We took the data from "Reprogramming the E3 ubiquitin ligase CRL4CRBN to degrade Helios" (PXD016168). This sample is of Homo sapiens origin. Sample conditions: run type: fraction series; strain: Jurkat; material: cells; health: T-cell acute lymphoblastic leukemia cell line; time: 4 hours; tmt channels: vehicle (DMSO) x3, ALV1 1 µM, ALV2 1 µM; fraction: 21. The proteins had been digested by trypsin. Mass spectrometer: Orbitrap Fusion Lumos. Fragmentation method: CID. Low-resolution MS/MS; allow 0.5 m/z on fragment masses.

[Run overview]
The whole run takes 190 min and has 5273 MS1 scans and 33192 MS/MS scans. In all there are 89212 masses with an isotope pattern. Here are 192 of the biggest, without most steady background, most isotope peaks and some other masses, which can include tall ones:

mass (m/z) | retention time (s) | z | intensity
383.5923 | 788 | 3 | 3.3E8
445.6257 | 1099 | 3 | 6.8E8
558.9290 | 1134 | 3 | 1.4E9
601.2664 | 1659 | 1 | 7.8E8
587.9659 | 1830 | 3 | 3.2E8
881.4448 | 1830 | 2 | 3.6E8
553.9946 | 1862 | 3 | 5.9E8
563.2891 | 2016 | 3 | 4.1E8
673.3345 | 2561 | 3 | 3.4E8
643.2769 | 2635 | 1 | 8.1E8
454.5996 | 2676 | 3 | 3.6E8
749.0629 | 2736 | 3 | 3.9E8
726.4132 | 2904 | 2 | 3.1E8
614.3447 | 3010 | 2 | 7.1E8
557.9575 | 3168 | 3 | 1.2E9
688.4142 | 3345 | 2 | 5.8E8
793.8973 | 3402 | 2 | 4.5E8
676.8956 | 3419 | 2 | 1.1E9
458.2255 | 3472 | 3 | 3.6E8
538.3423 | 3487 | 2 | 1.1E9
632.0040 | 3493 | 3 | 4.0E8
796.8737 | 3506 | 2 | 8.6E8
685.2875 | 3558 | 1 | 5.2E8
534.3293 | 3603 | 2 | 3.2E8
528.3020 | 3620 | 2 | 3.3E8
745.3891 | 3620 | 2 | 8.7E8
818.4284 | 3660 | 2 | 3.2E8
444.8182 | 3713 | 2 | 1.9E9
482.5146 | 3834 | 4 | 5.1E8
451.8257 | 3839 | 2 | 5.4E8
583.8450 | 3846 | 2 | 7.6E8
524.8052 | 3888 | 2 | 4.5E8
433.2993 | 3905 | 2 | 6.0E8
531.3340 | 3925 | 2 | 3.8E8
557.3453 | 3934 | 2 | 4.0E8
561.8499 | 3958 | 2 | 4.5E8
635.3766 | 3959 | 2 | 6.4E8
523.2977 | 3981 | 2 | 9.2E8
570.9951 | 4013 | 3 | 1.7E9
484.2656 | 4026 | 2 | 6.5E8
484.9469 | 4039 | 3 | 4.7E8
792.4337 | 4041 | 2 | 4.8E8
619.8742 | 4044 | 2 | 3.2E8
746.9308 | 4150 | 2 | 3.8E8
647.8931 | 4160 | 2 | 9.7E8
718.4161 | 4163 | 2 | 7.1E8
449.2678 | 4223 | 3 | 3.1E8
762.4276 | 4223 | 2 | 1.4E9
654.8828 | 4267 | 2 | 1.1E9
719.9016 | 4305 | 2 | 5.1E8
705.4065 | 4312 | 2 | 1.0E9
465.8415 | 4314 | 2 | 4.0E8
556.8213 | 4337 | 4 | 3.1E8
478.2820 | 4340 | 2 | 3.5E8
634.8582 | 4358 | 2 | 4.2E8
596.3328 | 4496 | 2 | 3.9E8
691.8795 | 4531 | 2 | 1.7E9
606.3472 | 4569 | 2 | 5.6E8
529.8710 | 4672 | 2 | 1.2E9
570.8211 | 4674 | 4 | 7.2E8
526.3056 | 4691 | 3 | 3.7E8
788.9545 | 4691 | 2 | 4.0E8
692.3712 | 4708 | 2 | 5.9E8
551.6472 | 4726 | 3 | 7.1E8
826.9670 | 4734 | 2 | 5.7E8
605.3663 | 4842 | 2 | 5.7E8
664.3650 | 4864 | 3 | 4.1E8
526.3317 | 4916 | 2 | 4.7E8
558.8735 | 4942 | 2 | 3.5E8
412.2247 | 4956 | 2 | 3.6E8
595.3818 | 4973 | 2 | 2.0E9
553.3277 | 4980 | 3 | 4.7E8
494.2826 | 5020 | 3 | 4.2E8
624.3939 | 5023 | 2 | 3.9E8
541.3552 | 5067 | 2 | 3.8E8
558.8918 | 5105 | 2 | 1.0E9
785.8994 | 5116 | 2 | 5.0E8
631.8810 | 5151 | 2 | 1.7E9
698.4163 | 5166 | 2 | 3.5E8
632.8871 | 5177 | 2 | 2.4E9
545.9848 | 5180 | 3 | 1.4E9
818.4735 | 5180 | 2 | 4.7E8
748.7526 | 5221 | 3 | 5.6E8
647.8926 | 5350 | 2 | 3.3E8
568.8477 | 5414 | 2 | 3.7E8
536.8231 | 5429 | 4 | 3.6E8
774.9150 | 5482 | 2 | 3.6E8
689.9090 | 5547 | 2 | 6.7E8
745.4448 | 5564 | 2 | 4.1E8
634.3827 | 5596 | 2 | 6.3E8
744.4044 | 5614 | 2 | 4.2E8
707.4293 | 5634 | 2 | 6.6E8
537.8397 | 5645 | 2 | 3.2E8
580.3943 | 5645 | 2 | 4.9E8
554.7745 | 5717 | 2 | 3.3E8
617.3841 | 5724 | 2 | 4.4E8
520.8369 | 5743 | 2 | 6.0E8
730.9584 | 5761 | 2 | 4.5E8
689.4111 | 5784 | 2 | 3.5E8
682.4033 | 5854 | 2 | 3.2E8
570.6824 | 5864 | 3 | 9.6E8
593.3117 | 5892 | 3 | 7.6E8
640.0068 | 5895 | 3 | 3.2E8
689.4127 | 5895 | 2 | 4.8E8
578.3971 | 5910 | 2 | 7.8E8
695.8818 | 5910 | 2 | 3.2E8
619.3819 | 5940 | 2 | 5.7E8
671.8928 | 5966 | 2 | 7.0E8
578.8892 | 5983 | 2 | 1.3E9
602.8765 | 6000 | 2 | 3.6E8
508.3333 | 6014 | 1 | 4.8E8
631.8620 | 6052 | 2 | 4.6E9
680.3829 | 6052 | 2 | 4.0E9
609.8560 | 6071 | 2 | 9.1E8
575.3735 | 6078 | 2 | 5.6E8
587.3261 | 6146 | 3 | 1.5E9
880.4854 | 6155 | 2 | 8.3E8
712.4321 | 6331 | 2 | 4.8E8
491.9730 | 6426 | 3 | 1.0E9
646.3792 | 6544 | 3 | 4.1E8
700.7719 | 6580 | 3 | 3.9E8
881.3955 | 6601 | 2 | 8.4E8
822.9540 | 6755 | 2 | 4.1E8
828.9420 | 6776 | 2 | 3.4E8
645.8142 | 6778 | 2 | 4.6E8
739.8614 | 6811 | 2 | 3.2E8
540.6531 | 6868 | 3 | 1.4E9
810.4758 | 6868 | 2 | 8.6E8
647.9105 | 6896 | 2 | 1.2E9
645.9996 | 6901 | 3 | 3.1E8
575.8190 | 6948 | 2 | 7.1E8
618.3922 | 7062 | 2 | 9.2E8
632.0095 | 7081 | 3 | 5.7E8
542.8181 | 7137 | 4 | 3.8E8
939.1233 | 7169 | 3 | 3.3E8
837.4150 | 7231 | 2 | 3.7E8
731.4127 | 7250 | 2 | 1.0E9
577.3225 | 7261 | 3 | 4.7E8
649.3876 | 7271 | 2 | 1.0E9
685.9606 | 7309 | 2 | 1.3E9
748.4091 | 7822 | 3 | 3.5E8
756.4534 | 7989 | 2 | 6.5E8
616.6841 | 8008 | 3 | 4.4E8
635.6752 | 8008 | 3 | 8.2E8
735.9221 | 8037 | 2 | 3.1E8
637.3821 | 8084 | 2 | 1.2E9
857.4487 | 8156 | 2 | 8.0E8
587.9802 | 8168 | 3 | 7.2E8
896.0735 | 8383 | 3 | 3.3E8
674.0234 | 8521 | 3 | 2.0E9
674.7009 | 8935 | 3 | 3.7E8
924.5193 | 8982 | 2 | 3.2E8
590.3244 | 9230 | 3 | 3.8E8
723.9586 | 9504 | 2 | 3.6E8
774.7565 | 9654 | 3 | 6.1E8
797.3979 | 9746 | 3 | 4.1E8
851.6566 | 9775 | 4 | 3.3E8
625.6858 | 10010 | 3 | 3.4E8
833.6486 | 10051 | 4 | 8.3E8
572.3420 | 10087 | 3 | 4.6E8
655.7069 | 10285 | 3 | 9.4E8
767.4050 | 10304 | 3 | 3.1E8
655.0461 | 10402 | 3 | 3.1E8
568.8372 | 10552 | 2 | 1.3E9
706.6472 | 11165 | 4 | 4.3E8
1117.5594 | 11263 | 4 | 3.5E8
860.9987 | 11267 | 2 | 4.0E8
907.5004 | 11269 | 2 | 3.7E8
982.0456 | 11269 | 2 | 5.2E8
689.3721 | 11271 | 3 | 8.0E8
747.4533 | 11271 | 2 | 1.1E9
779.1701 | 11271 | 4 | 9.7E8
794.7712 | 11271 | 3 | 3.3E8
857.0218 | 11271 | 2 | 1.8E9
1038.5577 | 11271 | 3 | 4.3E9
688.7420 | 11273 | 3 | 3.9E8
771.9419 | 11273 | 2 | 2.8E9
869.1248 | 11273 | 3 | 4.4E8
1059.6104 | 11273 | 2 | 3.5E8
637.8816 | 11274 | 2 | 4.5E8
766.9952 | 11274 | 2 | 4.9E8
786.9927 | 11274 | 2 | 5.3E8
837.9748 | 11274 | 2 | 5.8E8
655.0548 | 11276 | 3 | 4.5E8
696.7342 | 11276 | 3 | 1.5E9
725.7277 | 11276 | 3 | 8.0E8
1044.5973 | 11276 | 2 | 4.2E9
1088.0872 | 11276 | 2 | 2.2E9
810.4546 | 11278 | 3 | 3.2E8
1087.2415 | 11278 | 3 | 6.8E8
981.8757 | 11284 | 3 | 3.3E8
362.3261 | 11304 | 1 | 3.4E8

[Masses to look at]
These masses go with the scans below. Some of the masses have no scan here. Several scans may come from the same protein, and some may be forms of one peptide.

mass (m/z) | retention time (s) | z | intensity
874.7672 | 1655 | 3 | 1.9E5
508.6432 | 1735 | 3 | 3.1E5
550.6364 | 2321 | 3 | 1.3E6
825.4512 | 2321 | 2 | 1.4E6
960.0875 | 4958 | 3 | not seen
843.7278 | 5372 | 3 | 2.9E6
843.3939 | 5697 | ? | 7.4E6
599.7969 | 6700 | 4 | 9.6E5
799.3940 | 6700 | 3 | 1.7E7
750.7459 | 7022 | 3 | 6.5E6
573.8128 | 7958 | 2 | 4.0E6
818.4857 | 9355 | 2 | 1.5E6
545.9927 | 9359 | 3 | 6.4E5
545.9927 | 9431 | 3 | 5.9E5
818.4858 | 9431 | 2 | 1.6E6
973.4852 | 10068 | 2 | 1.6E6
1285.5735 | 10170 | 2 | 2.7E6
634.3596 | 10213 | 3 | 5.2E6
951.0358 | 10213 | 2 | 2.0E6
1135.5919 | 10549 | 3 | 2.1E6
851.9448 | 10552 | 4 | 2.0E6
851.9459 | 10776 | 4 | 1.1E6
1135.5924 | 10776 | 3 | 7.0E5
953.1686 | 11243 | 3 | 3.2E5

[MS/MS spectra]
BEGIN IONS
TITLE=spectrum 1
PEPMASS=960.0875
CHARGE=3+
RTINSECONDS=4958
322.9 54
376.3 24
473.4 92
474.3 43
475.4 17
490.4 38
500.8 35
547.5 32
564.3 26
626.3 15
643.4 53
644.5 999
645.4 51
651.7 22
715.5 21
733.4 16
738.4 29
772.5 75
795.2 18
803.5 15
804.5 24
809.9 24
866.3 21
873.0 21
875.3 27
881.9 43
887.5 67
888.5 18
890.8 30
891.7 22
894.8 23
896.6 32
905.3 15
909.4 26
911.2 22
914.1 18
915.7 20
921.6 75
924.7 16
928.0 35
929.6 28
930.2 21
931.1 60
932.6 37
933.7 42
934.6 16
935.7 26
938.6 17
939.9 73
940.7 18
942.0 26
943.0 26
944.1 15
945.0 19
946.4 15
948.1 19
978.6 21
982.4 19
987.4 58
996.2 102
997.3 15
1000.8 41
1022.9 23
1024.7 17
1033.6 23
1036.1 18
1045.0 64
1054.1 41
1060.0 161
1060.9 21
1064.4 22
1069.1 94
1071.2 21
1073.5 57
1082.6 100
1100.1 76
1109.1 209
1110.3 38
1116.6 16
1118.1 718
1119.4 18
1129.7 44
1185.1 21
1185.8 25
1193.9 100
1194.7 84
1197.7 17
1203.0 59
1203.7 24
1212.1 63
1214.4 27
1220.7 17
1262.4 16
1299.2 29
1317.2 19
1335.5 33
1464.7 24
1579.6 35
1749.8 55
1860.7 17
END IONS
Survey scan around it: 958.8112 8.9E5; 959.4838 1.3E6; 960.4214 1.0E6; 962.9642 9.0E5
First choice: no reliable match

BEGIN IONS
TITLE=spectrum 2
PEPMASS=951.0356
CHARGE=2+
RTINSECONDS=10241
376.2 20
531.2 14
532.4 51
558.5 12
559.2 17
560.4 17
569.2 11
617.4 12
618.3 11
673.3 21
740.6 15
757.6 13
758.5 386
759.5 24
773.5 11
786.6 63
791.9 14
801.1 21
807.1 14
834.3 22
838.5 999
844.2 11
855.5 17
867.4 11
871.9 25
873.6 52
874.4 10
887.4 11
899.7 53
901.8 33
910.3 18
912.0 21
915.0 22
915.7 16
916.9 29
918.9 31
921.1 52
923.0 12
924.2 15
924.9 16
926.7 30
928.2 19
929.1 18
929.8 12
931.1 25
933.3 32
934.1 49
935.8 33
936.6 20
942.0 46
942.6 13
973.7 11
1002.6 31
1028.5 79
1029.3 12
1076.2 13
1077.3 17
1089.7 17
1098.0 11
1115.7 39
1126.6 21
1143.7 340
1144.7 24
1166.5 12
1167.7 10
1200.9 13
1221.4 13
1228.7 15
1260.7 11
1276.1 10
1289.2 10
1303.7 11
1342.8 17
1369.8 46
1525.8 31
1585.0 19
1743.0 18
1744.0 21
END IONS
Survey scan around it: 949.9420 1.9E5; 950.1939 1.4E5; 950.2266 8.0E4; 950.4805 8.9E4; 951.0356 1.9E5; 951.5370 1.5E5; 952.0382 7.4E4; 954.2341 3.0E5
First choice: (+229.16)-SLENLLEDPEGVK(+229.16)
Confidence: confident, 99%
Protein: Regulator of G-protein signaling 10 (RGS10, O43665)
Fragment assignments:
y3: 532.4
b4: 673.3
y5: 758.5
y5 13C: 759.5
b5: 786.6
y6: 873.6
b6: 899.7
parent-H2O 2+: 942.0
y7: 1002.6
b7: 1028.5
b8-NH3: 1126.6
b8: 1143.7
b8 13C: 1144.7
b10: 1369.8
b12: 1525.8

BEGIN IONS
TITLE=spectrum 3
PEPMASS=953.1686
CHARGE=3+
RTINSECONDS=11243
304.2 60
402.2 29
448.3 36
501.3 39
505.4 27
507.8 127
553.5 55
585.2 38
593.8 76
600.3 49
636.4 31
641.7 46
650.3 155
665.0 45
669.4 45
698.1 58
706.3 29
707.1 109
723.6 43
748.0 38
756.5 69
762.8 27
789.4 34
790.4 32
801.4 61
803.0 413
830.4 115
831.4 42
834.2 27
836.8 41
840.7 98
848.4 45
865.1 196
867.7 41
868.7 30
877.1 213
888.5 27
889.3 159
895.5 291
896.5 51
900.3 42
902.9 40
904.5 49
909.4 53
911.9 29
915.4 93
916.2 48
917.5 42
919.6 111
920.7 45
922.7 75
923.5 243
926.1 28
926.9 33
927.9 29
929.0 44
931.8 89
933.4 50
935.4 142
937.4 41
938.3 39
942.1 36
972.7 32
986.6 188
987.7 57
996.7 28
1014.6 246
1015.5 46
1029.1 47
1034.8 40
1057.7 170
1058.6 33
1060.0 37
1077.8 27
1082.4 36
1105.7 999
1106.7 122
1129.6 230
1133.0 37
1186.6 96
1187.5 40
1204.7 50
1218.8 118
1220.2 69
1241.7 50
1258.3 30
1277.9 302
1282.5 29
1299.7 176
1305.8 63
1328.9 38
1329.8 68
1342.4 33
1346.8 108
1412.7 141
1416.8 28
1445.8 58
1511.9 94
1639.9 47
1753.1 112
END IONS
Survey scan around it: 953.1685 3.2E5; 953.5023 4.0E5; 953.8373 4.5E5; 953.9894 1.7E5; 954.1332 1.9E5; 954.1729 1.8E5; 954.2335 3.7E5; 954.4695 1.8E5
First choice: (+229.16)-LNNDDNVDGLLVQLPLPEHIDER
Confidence: confident, 99%
Protein: Bifunctional methylenetetrahydrofolate dehydrogenase/cyclohydrolase, mitochondrial (MTHFD2, P13995)
Fragment assignments:
y2: 304.2
y3-NH3: 402.2
y7 2+: 448.3
b7 2+: 507.8
b10 2+: 650.3
b11 2+: 707.1
y12 2+: 723.6
b12 2+: 756.5
b5: 801.4
y14 2+: 836.8
y15 2+: 865.1
b14 2+: 877.1
y7: 895.5
y7 13C: 896.5
b6: 915.4
y16 2+: 922.7
a7: 986.6
b7: 1014.6
b7 13C: 1015.5
y18 2+: 1029.1
y9: 1105.7
y9 13C: 1106.7
b8: 1129.6
b9: 1186.6
b9 13C: 1187.5
y10: 1218.8
y22 2+: 1258.3
b21 2+: 1277.9
b10: 1299.7
y11-NH3: 1329.8
b22 2+: 1342.4
y11: 1346.8
b11: 1412.7
y12: 1445.8
b12: 1511.9
b13: 1639.9
b14: 1753.1

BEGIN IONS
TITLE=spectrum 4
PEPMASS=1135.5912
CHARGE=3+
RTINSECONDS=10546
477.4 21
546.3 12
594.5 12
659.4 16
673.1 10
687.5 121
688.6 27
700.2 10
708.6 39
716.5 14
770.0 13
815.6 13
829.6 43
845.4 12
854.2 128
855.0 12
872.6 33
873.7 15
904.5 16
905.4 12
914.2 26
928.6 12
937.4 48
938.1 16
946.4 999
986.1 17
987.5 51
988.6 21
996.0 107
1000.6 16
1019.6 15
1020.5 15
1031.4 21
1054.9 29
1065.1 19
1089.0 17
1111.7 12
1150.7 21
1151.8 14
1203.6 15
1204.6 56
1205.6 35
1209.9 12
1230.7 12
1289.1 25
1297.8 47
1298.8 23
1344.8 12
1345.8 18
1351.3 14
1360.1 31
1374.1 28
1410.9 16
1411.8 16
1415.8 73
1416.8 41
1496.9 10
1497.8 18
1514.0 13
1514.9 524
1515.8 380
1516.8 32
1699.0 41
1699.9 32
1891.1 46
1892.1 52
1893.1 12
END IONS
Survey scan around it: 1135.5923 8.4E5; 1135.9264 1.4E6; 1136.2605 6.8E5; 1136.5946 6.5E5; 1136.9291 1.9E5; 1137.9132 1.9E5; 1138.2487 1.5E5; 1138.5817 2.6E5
First choice: (+229.16)-MGQLGLGNQTDAVPSPAQIM(+15.99)YN(+0.98)GQPITK(+229.16)
Confidence: probable, 95%
Protein: Protein RCC2 (RCC2, Q9P258)
Fragment assignments:
y2: 477.4
y4: 687.5
y4 13C: 688.6
b12 2+: 708.6
b6: 829.6
y13 2+: 854.2
y6: 872.6
y6 13C: 873.7
y15 2+: 946.4
y7: 987.5
y7 13C: 988.6
y16 2+: 996.0
y17 2+: 1031.4
b19 2+: 1054.9
y8: 1150.7
y8 13C: 1151.8
y9: 1297.8
y9 13C: 1298.8
y24 2+: 1374.1
b12: 1415.8
b12 13C: 1416.8
b13: 1514.9
b13 13C: 1515.8
b15: 1699.0
b15 13C: 1699.9
y15: 1891.1
y15 13C: 1892.1

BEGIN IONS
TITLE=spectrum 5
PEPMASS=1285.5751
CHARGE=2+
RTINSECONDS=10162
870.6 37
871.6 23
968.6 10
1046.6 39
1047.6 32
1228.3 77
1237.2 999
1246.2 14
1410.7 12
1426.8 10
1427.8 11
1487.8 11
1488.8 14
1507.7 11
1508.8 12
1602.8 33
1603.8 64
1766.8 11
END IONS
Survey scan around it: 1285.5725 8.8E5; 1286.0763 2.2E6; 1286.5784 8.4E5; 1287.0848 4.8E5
First choice: (+229.16)-AEGEWEDQEALDYFS(+79.97)DK(+229.16)
Confidence: possible, 55%
Protein: Bcl-2-associated transcription factor 1 (BCLAF1, Q9NYF8), if the peptide is right
Fragment assignments:
y5-H3PO4: 870.6
y5-H3PO4 13C: 871.6
y5: 968.6
b7: 1046.6
b7 13C: 1047.6
y10-H3PO4: 1426.8
y10-H3PO4 13C: 1427.8
b11: 1487.8
b12: 1602.8

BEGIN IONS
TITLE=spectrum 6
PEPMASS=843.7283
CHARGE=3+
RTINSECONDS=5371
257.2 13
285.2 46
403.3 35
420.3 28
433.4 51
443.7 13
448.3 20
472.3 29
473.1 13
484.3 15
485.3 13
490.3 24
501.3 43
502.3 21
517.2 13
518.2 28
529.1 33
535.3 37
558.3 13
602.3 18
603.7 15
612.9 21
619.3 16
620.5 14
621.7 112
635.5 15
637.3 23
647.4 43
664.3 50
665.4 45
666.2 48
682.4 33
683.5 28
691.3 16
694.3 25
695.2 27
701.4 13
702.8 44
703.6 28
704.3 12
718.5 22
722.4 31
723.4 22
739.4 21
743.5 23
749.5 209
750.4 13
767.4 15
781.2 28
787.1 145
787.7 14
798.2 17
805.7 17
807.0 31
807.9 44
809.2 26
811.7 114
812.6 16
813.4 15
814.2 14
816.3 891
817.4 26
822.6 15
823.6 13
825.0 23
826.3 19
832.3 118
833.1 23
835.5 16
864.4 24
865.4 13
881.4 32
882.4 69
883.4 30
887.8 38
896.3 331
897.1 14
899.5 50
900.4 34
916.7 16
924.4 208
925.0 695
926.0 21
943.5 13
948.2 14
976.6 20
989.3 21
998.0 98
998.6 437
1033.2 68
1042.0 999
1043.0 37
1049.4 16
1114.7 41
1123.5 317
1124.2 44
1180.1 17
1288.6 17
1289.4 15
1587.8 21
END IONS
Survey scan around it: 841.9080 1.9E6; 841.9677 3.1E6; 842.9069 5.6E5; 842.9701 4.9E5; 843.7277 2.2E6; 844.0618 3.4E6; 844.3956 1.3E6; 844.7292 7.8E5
First choice: GNLYSFGC(+57.02)PEYGQLGHNSDGK(+229.16)
Confidence: confident, 99%
Protein: Protein RCC2 (RCC2, Q9P258)
Fragment assignments:
b3: 285.2
y2: 433.4
b4: 448.3
y7 2+: 472.3
b5-NH3: 518.2
b5: 535.3
y10 2+: 621.7
b6: 682.4
b7-NH3: 722.4
b7: 739.4
y5: 749.5
y5 13C: 750.4
y19 3+: 787.1
y13 2+: 816.3
b8-H2O: 881.4
y14 2+: 896.3
b8: 899.5
b8 13C: 900.4
y15 2+: 924.4
y16 2+: 998.0
y18 2+: 1123.5

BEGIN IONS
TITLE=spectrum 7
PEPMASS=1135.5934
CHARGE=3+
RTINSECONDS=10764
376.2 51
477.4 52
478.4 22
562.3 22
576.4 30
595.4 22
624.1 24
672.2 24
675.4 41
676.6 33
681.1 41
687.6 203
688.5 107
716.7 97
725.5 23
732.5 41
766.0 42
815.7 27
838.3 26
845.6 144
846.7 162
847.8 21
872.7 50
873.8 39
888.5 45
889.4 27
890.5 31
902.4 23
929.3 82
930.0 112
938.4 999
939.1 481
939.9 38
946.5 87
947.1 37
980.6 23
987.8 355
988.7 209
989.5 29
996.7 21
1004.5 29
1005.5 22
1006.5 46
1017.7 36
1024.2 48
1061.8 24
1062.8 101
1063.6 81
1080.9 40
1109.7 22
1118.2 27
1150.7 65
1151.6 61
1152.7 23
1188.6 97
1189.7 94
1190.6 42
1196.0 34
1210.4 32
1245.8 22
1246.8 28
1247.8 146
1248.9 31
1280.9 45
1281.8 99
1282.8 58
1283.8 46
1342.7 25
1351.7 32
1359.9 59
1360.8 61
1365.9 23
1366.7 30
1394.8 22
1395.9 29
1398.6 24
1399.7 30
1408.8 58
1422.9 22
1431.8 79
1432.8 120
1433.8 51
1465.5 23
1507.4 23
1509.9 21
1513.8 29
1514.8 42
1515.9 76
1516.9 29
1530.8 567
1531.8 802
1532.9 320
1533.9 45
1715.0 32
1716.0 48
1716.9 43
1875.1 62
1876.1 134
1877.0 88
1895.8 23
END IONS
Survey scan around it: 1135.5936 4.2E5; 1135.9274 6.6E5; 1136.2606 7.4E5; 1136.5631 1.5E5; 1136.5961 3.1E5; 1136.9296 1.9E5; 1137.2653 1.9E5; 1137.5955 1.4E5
Same precursor as scan 4, but 4 min later. A modification may sit on another residue here, which would move the fragments between the two sites. Recurring here: that scan's y2, y4, y6 and y8.
First choice: (+229.16)-M(+15.99)GQLGLGNQTDAVPSPAQIMYN(+0.98)GQPITK(+229.16)
Confidence: probable, 95%
Protein: Protein RCC2 (RCC2, Q9P258)
Fragment assignments:
y2: 477.4
y2 13C: 478.4
b3: 562.3
b4: 675.4
y4: 687.6
y4 13C: 688.5
b12 2+: 716.7
b5: 732.5
y5: 815.7
b6: 845.6
y6: 872.7
y15-H2O 2+: 929.3
y15 2+: 938.4
y16 2+: 987.8
b19 2+: 1062.8
y18 2+: 1080.9
y8: 1150.7
b10: 1245.8
y22 2+: 1280.9
y9: 1281.8
y9 13C: 1282.8
b11-H2O: 1342.7
b24 2+: 1359.9
b11: 1360.8
y24 2+: 1365.9
y10: 1394.8
b12: 1431.8
b13-NH3: 1513.8
y27 2+: 1514.8
b13: 1530.8
b15: 1715.0
y15: 1875.1

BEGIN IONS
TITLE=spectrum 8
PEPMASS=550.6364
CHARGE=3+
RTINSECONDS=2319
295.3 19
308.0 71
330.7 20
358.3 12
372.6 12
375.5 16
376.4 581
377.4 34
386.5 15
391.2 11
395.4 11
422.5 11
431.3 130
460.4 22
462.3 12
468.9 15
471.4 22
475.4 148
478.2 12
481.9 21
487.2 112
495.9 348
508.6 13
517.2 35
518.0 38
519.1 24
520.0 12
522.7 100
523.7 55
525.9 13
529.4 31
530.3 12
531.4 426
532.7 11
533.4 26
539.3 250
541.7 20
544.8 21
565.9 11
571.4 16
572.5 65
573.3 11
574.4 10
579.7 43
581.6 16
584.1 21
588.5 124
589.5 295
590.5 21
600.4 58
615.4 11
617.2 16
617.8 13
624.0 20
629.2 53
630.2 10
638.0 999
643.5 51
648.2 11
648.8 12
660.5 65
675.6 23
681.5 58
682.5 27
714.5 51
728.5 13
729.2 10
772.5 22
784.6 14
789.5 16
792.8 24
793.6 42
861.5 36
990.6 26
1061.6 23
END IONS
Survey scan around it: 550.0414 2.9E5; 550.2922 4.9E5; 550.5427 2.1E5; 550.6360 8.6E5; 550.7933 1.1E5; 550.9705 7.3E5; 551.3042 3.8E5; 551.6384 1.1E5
First choice: (+229.16)-QLENM(+15.99)EANVK(+229.16)
Confidence: confident, 99%
Protein: Cyclin-T1 (CCNT1, O60563)
Fragment assignments:
y1: 376.4
y1 13C: 377.4
b5 2+: 431.3
b2: 471.4
y2: 475.4
b6-H2O 2+ or b6-NH3 2+: 487.2
b6 2+: 495.9
b7-H2O 2+: 522.7
b7 2+: 531.4
b8 2+: 588.5
y3: 589.5
b3: 600.4
b9 2+: 638.0
y4-NH3: 643.5
y4: 660.5
b4: 714.5
y5-NH3: 772.5
b5: 861.5
b6: 990.6
b7: 1061.6

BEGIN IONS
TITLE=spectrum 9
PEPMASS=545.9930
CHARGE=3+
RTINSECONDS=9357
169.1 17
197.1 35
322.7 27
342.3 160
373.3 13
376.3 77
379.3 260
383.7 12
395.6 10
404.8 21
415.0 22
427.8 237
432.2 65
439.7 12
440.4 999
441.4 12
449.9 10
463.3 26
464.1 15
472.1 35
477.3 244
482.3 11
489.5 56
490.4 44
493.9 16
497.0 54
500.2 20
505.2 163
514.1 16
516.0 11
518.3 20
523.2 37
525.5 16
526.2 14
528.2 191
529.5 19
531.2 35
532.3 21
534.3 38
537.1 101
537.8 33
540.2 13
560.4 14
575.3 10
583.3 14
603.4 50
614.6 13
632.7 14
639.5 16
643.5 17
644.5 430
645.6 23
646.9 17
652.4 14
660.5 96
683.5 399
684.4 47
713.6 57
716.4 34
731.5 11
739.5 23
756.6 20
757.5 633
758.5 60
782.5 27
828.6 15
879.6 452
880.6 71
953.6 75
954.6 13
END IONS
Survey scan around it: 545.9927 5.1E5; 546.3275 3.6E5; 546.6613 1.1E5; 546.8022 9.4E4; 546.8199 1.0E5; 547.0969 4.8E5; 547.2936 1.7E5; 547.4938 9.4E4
First choice: (+229.16)-DGQ(+0.98)ILPVPNVVVR
Confidence: probable, 95%
Protein: Protein RCC2 (RCC2, Q9P258)
Fragment assignments:
y6 2+: 342.3
b5 2+: 379.3
b6 2+: 427.8
y8 2+: 440.4
b7 2+: 477.3
y9 2+: 497.0
b3: 531.2
b4: 644.5
b4 13C: 645.6
y6: 683.5
y6 13C: 684.4
b5-H2O: 739.5
b5: 757.5
b5 13C: 758.5
y7: 782.5
y8: 879.6
y8 13C: 880.6
b7: 953.6
b7 13C: 954.6

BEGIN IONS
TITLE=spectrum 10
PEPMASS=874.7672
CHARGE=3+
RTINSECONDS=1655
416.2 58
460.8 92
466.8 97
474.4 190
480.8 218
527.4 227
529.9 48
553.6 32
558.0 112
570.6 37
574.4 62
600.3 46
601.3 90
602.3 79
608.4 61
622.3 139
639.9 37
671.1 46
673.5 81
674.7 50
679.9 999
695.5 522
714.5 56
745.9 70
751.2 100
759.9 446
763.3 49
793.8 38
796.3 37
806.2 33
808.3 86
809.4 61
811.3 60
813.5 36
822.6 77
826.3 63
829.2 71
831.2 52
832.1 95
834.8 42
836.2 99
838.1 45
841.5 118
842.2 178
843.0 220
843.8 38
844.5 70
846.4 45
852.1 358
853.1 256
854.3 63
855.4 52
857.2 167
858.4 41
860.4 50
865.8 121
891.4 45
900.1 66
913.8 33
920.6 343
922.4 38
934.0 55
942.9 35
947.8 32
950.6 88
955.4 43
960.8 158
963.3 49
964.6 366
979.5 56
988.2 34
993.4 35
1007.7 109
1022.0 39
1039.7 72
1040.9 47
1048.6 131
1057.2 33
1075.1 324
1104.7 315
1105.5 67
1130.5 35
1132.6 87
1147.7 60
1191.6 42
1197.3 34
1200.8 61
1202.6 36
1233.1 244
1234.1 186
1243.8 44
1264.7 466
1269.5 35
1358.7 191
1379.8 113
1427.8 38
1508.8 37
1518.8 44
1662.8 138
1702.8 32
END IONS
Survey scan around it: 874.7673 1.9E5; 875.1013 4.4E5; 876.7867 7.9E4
First choice: (+229.16)-EDK(+229.16)EPGEDC(+57.02)PSPQPAPASPR
Confidence: confident, 99%
Protein: Peroxisome proliferator-activated receptor gamma coactivator 1-beta (PPARGC1B, Q86YN6)
Fragment assignments:
y9 2+: 460.8
b2: 474.4
b4 2+: 480.8
y5: 527.4
b6 2+: 558.0
b7 2+: 622.3
b8 2+: 679.9
y7: 695.5
b9 2+: 759.9
b10 2+: 808.3
y16 2+: 832.1
b11-H2O 2+: 843.0
b11 2+: 852.1
y9: 920.6
b4: 960.8
b13 2+: 964.6
y10: 1007.7
b15 2+: 1048.6
y18 2+: 1075.1
y11: 1104.7
y19 2+ or b17 2+: 1132.6
b7: 1243.8
y12: 1264.7
b8: 1358.7
y13: 1379.8
y14: 1508.8
b9: 1518.8
y16: 1662.8
b11: 1702.8

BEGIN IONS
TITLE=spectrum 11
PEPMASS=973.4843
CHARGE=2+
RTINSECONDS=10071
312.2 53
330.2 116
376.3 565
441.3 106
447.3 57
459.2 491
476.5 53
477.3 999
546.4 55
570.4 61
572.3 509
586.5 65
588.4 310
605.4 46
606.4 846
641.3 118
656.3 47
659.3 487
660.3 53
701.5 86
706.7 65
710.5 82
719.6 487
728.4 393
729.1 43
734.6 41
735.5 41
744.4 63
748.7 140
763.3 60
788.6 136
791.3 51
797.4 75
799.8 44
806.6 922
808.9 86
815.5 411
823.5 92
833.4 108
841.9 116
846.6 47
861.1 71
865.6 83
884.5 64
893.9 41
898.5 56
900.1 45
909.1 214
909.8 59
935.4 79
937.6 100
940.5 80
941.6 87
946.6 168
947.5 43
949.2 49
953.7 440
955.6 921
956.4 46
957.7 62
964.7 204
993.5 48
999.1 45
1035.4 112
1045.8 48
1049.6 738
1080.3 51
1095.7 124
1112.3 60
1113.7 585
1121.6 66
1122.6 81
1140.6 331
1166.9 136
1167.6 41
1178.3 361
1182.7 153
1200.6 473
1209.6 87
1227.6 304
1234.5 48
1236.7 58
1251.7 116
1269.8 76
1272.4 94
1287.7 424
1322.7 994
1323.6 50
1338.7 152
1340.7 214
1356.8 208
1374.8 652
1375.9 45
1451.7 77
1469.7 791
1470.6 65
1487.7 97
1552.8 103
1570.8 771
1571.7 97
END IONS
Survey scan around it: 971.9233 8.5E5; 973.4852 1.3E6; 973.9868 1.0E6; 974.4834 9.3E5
First choice: (+42.01)-SSLEISSSC(+57.02)FSLETK(+229.16)
Confidence: confident, 99%
Protein: Molybdopterin synthase catalytic subunit (MOCS2, O96007)
Fragment assignments:
b3-H2O: 312.2
b3: 330.2
y1: 376.3
b4-H2O: 441.3
b4: 459.2
y2: 477.3
b5: 572.3
y3: 606.4
b6-H2O: 641.3
b6: 659.3
b6 13C: 660.3
y4-H2O: 701.5
y4: 719.6
b7-H2O: 728.4
y11 2+: 744.4
y5-H2O: 788.6
y5: 806.6
y12 2+: 808.9
b8: 833.4
y13 2+: 865.6
y14 2+: 909.1
y6: 953.7
parent-H2O 2+: 964.7
b9: 993.5
y7-H2O: 1095.7
y7: 1113.7
b10-H2O: 1122.6
b10: 1140.6
y8-H2O: 1182.7
y8: 1200.6
b11-H2O: 1209.6
b11: 1227.6
y9-H2O: 1269.8
y9: 1287.7
b12-H2O: 1322.7
b12-H2O 13C: 1323.6
b12: 1340.7
y10-H2O: 1356.8
y10: 1374.8
y10 13C: 1375.9
b13-H2O: 1451.7
b13: 1469.7
b13 13C: 1470.6
y11: 1487.7
b14-H2O: 1552.8
b14: 1570.8
b14 13C: 1571.7

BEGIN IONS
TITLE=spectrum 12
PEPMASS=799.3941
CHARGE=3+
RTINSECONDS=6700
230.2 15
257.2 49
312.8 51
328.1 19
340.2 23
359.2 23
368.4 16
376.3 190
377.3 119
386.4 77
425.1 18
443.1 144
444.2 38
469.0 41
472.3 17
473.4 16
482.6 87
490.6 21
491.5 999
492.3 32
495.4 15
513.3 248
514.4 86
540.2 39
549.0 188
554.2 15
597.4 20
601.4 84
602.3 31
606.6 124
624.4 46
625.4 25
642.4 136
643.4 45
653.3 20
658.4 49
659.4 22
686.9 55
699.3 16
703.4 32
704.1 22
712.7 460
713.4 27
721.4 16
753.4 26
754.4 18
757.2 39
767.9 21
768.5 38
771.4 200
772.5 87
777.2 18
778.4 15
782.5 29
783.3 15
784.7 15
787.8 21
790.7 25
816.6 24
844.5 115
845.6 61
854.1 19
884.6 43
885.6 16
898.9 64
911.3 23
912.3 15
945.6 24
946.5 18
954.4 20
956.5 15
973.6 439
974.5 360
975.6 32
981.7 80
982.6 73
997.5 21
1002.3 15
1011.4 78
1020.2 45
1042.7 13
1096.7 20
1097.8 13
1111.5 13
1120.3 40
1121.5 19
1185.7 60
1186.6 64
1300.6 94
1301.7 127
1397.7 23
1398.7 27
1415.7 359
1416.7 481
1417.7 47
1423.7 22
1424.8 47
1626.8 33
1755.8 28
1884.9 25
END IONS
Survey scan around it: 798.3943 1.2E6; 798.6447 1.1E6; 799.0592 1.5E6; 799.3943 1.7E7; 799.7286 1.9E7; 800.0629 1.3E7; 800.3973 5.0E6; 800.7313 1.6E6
First choice: (+229.16)-ELEGWEPDDDPIEEHK(+229.16)
Confidence: confident, 99%
Protein: Baculoviral IAP repeat-containing protein 5 (BIRC5, O15392)
Fragment assignments:
y2 2+: 257.2
b1: 359.2
y1: 376.3
y4 2+: 386.4
y9 3+ or y5 2+: 443.1
b2: 472.3
y6-H2O 2+: 482.6
y6 2+: 491.5
y2: 513.3
y2 13C: 514.4
y7 2+: 549.0
y8-H2O 2+: 597.4
b3: 601.4
b3 13C: 602.3
y8 2+: 606.6
y3-H2O: 624.4
y3: 642.4
y3 13C: 643.4
b4: 658.4
b4 13C: 659.4
y10-H2O 2+: 703.4
y10 2+: 712.7
y4-H2O: 753.4
y4: 771.4
y4 13C: 772.5
b5: 844.5
b5 13C: 845.6
y5: 884.6
y5 13C: 885.6
a6: 945.6
b6: 973.6
y6: 981.7
y7: 1096.7
y7 13C: 1097.8
b8: 1185.7
b9: 1300.6
b10-H2O: 1397.7
b10: 1415.7
y10: 1423.7

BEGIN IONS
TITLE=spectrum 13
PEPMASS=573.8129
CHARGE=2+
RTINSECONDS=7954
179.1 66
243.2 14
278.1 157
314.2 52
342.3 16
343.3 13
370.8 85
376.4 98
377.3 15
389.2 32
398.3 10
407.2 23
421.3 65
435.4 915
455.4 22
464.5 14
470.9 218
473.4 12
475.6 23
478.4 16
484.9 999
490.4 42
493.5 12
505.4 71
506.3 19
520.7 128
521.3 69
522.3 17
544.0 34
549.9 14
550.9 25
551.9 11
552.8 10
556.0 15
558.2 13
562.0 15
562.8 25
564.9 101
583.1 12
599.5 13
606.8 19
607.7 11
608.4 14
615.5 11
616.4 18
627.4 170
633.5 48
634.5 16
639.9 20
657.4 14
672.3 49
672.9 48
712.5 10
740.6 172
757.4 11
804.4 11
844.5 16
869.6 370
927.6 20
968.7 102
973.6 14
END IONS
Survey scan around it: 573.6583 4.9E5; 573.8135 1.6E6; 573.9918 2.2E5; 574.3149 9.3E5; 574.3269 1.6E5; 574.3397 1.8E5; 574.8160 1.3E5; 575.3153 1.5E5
First choice: (+229.16)-IFHLEVC(+57.02)
Confidence: confident, 99%
Protein: Signal transducing adapter molecule 2 (STAM2, O75886) (or a close relative)
Fragment assignments:
y1: 179.1
y2: 278.1
b4 2+: 370.8
y3-H2O: 389.2
y3: 407.2
b5 2+: 435.4
b6 2+: 484.9
b2: 490.4
parent-H2O 2+: 564.9
b3: 627.4
b4: 740.6
b5: 869.6
b6: 968.7

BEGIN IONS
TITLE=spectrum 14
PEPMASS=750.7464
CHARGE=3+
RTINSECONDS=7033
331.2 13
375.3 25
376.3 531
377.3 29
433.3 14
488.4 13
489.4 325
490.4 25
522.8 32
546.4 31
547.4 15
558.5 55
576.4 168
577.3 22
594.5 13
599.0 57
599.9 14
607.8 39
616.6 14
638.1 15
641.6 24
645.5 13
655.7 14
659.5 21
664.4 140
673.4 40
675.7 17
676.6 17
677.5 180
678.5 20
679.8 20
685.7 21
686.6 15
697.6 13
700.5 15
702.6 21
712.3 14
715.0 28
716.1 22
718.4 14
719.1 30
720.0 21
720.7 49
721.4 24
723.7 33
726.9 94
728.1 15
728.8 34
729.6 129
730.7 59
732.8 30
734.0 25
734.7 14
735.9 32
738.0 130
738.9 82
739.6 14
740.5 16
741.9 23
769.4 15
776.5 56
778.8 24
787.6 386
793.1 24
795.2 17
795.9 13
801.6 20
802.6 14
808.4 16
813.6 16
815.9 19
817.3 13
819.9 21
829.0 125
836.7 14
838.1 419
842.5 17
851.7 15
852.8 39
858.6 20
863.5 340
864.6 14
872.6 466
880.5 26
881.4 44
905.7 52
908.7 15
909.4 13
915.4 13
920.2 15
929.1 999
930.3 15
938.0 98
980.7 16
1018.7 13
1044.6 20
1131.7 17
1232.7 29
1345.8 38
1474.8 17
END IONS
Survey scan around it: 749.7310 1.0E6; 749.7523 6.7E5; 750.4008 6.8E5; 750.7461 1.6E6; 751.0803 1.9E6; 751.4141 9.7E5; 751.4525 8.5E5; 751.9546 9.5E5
First choice: (+229.16)-TNIQDNESTLEVTSLK(+229.16)
Confidence: confident, 99%
Protein: Fanconi anemia group J protein (BRIP1, Q9BX63)
Fragment assignments:
y1: 376.3
y1 13C: 377.3
y2: 489.4
y2 13C: 490.4
y3: 576.4
y3 13C: 577.3
b10-H2O 2+: 664.4
b10 2+: 673.4
y4: 677.5
y4 13C: 678.5
b11 2+: 738.0
y5: 776.5
b12 2+: 787.6
b13-H2O 2+: 829.0
b13 2+: 838.1
b14-H2O 2+: 872.6
b14 2+: 881.4
y6: 905.7
b15-H2O 2+: 929.1
b15 2+: 938.0
b9: 1232.7
b10: 1345.8

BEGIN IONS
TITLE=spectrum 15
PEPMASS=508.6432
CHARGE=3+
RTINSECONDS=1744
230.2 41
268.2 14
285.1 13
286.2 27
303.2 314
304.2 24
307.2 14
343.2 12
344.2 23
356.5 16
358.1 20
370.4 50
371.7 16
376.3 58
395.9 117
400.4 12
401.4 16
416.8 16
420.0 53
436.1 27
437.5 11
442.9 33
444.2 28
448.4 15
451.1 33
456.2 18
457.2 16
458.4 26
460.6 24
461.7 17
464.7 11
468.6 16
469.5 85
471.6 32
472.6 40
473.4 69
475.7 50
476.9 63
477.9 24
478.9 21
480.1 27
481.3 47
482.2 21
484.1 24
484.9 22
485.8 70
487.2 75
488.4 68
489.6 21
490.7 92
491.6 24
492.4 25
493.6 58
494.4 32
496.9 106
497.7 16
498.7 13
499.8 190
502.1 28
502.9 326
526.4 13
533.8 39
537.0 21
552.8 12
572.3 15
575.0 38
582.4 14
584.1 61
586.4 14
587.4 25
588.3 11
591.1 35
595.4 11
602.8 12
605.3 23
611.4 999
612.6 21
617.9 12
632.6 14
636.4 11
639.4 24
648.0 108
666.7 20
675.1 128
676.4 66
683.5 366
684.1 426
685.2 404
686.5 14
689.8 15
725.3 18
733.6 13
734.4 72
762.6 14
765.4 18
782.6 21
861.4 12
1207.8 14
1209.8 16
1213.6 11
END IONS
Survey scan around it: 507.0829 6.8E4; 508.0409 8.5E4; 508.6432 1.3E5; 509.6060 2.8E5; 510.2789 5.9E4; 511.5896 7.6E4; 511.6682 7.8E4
First choice: (+229.16)-NNFEGK(+229.16)K(+229.16)
Confidence: probable, 90%
Protein: Molybdopterin synthase catalytic subunit (MOCS2, O96007)
Fragment assignments:
b3 2+: 303.2
b1: 344.2
y1: 376.3
y3 2+: 395.9
b2: 458.4
y4 2+: 460.6
parent-H2O 3+: 502.9
y5 2+: 533.8
b6 2+: 575.0
b3-H2O: 587.4
b3-H2O 13C: 588.3
y6 2+: 591.1
b3: 605.3
b4: 734.4

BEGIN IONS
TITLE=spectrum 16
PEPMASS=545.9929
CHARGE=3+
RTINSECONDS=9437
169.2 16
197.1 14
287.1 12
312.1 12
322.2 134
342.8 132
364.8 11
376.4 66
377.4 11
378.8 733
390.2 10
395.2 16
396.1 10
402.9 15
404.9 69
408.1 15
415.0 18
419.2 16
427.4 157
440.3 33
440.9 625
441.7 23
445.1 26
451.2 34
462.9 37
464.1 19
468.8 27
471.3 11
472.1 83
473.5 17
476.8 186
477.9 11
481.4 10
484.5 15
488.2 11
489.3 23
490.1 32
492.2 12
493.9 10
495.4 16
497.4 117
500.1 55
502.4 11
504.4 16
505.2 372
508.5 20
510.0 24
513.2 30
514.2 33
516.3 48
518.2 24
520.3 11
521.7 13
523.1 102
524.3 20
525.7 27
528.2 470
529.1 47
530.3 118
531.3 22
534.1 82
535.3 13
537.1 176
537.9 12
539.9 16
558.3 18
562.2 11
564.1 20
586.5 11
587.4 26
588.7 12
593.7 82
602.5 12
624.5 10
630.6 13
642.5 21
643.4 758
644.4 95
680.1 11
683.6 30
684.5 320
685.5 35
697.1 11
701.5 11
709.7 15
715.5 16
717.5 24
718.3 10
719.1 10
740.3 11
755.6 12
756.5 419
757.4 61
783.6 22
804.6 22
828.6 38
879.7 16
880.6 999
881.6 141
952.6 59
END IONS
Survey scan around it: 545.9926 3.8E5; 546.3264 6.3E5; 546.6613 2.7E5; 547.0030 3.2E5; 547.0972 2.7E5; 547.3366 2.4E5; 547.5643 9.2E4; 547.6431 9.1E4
The same precursor as scan 9. A modification may sit on another residue here, which would move the fragments between the two sites. Shared peaks include scan 9's b6 2+, b7 2+, y6 2+, y8 2+ and y9 2+.
First choice: (+229.16)-DGQILPVPN(+0.98)VVVR
Confidence: probable, 90%
Protein: Protein RCC2 (RCC2, Q9P258)
Fragment assignments:
b4 2+: 322.2
y6 2+: 342.8
b5 2+: 378.8
b6 2+: 427.4
y8 2+: 440.9
b7 2+: 476.8
y9 2+: 497.4
b3: 530.3
b3 13C: 531.3
y5: 587.4
b4: 643.4
b4 13C: 644.4
y6: 684.5
y6 13C: 685.5
b5: 756.5
b5 13C: 757.4
y7: 783.6
y8: 880.6
y8 13C: 881.6
b7: 952.6

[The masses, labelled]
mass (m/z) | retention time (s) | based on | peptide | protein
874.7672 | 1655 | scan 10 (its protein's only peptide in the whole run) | (+229.16)-EDK(+229.16)EPGEDC(+57.02)PSPQPAPASPR | PPARGC1B (rests on one peptide)
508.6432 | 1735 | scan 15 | (+229.16)-NNFEGK(+229.16)K(+229.16) | MOCS2
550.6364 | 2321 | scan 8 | (+229.16)-QLENM(+15.99)EANVK(+229.16) | CCNT1
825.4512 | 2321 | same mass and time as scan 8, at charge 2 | (+229.16)-QLENM(+15.99)EANVK(+229.16) | CCNT1
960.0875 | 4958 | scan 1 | not assigned | -
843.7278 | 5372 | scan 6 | GNLYSFGC(+57.02)PEYGQLGHNSDGK(+229.16) | RCC2
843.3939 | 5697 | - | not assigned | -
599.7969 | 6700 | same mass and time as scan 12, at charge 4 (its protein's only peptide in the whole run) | (+229.16)-ELEGWEPDDDPIEEHK(+229.16) | BIRC5 (rests on one peptide)
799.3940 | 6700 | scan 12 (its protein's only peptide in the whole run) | (+229.16)-ELEGWEPDDDPIEEHK(+229.16) | BIRC5 (rests on one peptide)
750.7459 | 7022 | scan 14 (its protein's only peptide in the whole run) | (+229.16)-TNIQDNESTLEVTSLK(+229.16) | BRIP1 (rests on one peptide)
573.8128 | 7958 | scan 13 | (+229.16)-IFHLEVC(+57.02) | STAM2 (or a close relative)
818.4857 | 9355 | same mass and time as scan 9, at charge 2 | (+229.16)-DGQ(+0.98)ILPVPNVVVR | RCC2
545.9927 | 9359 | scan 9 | (+229.16)-DGQ(+0.98)ILPVPNVVVR | RCC2
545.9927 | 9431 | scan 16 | (+229.16)-DGQILPVPN(+0.98)VVVR | RCC2
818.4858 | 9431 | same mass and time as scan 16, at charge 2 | (+229.16)-DGQILPVPN(+0.98)VVVR | RCC2
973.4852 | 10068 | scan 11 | (+42.01)-SSLEISSSC(+57.02)FSLETK(+229.16) | MOCS2
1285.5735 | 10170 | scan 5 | (+229.16)-AEGEWEDQEALDYFS(+79.97)DK(+229.16) (uncertain) | BCLAF1, if the peptide is right
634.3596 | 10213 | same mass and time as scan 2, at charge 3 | (+229.16)-SLENLLEDPEGVK(+229.16) | RGS10
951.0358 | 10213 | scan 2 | (+229.16)-SLENLLEDPEGVK(+229.16) | RGS10
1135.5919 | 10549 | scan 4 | (+229.16)-MGQLGLGNQTDAVPSPAQIM(+15.99)YN(+0.98)GQPITK(+229.16) | RCC2
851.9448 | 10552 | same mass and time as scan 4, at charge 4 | (+229.16)-MGQLGLGNQTDAVPSPAQIM(+15.99)YN(+0.98)GQPITK(+229.16) | RCC2
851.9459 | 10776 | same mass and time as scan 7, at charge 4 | (+229.16)-M(+15.99)GQLGLGNQTDAVPSPAQIMYN(+0.98)GQPITK(+229.16) | RCC2
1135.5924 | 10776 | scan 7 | (+229.16)-M(+15.99)GQLGLGNQTDAVPSPAQIMYN(+0.98)GQPITK(+229.16) | RCC2
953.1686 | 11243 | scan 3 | (+229.16)-LNNDDNVDGLLVQLPLPEHIDER | MTHFD2

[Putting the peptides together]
- Scans 4, 6, 7, 9 and 16: 3 peptides of Protein RCC2 (RCC2, Q9P258). These scans cover residues 231-258, 273-293 and 321-333 of its 522 residues.
- Scans 11 and 15: 2 peptides of Molybdopterin synthase catalytic subunit (MOCS2, O96007). These scans cover residues 2-16 and 80-86 of its 188 residues.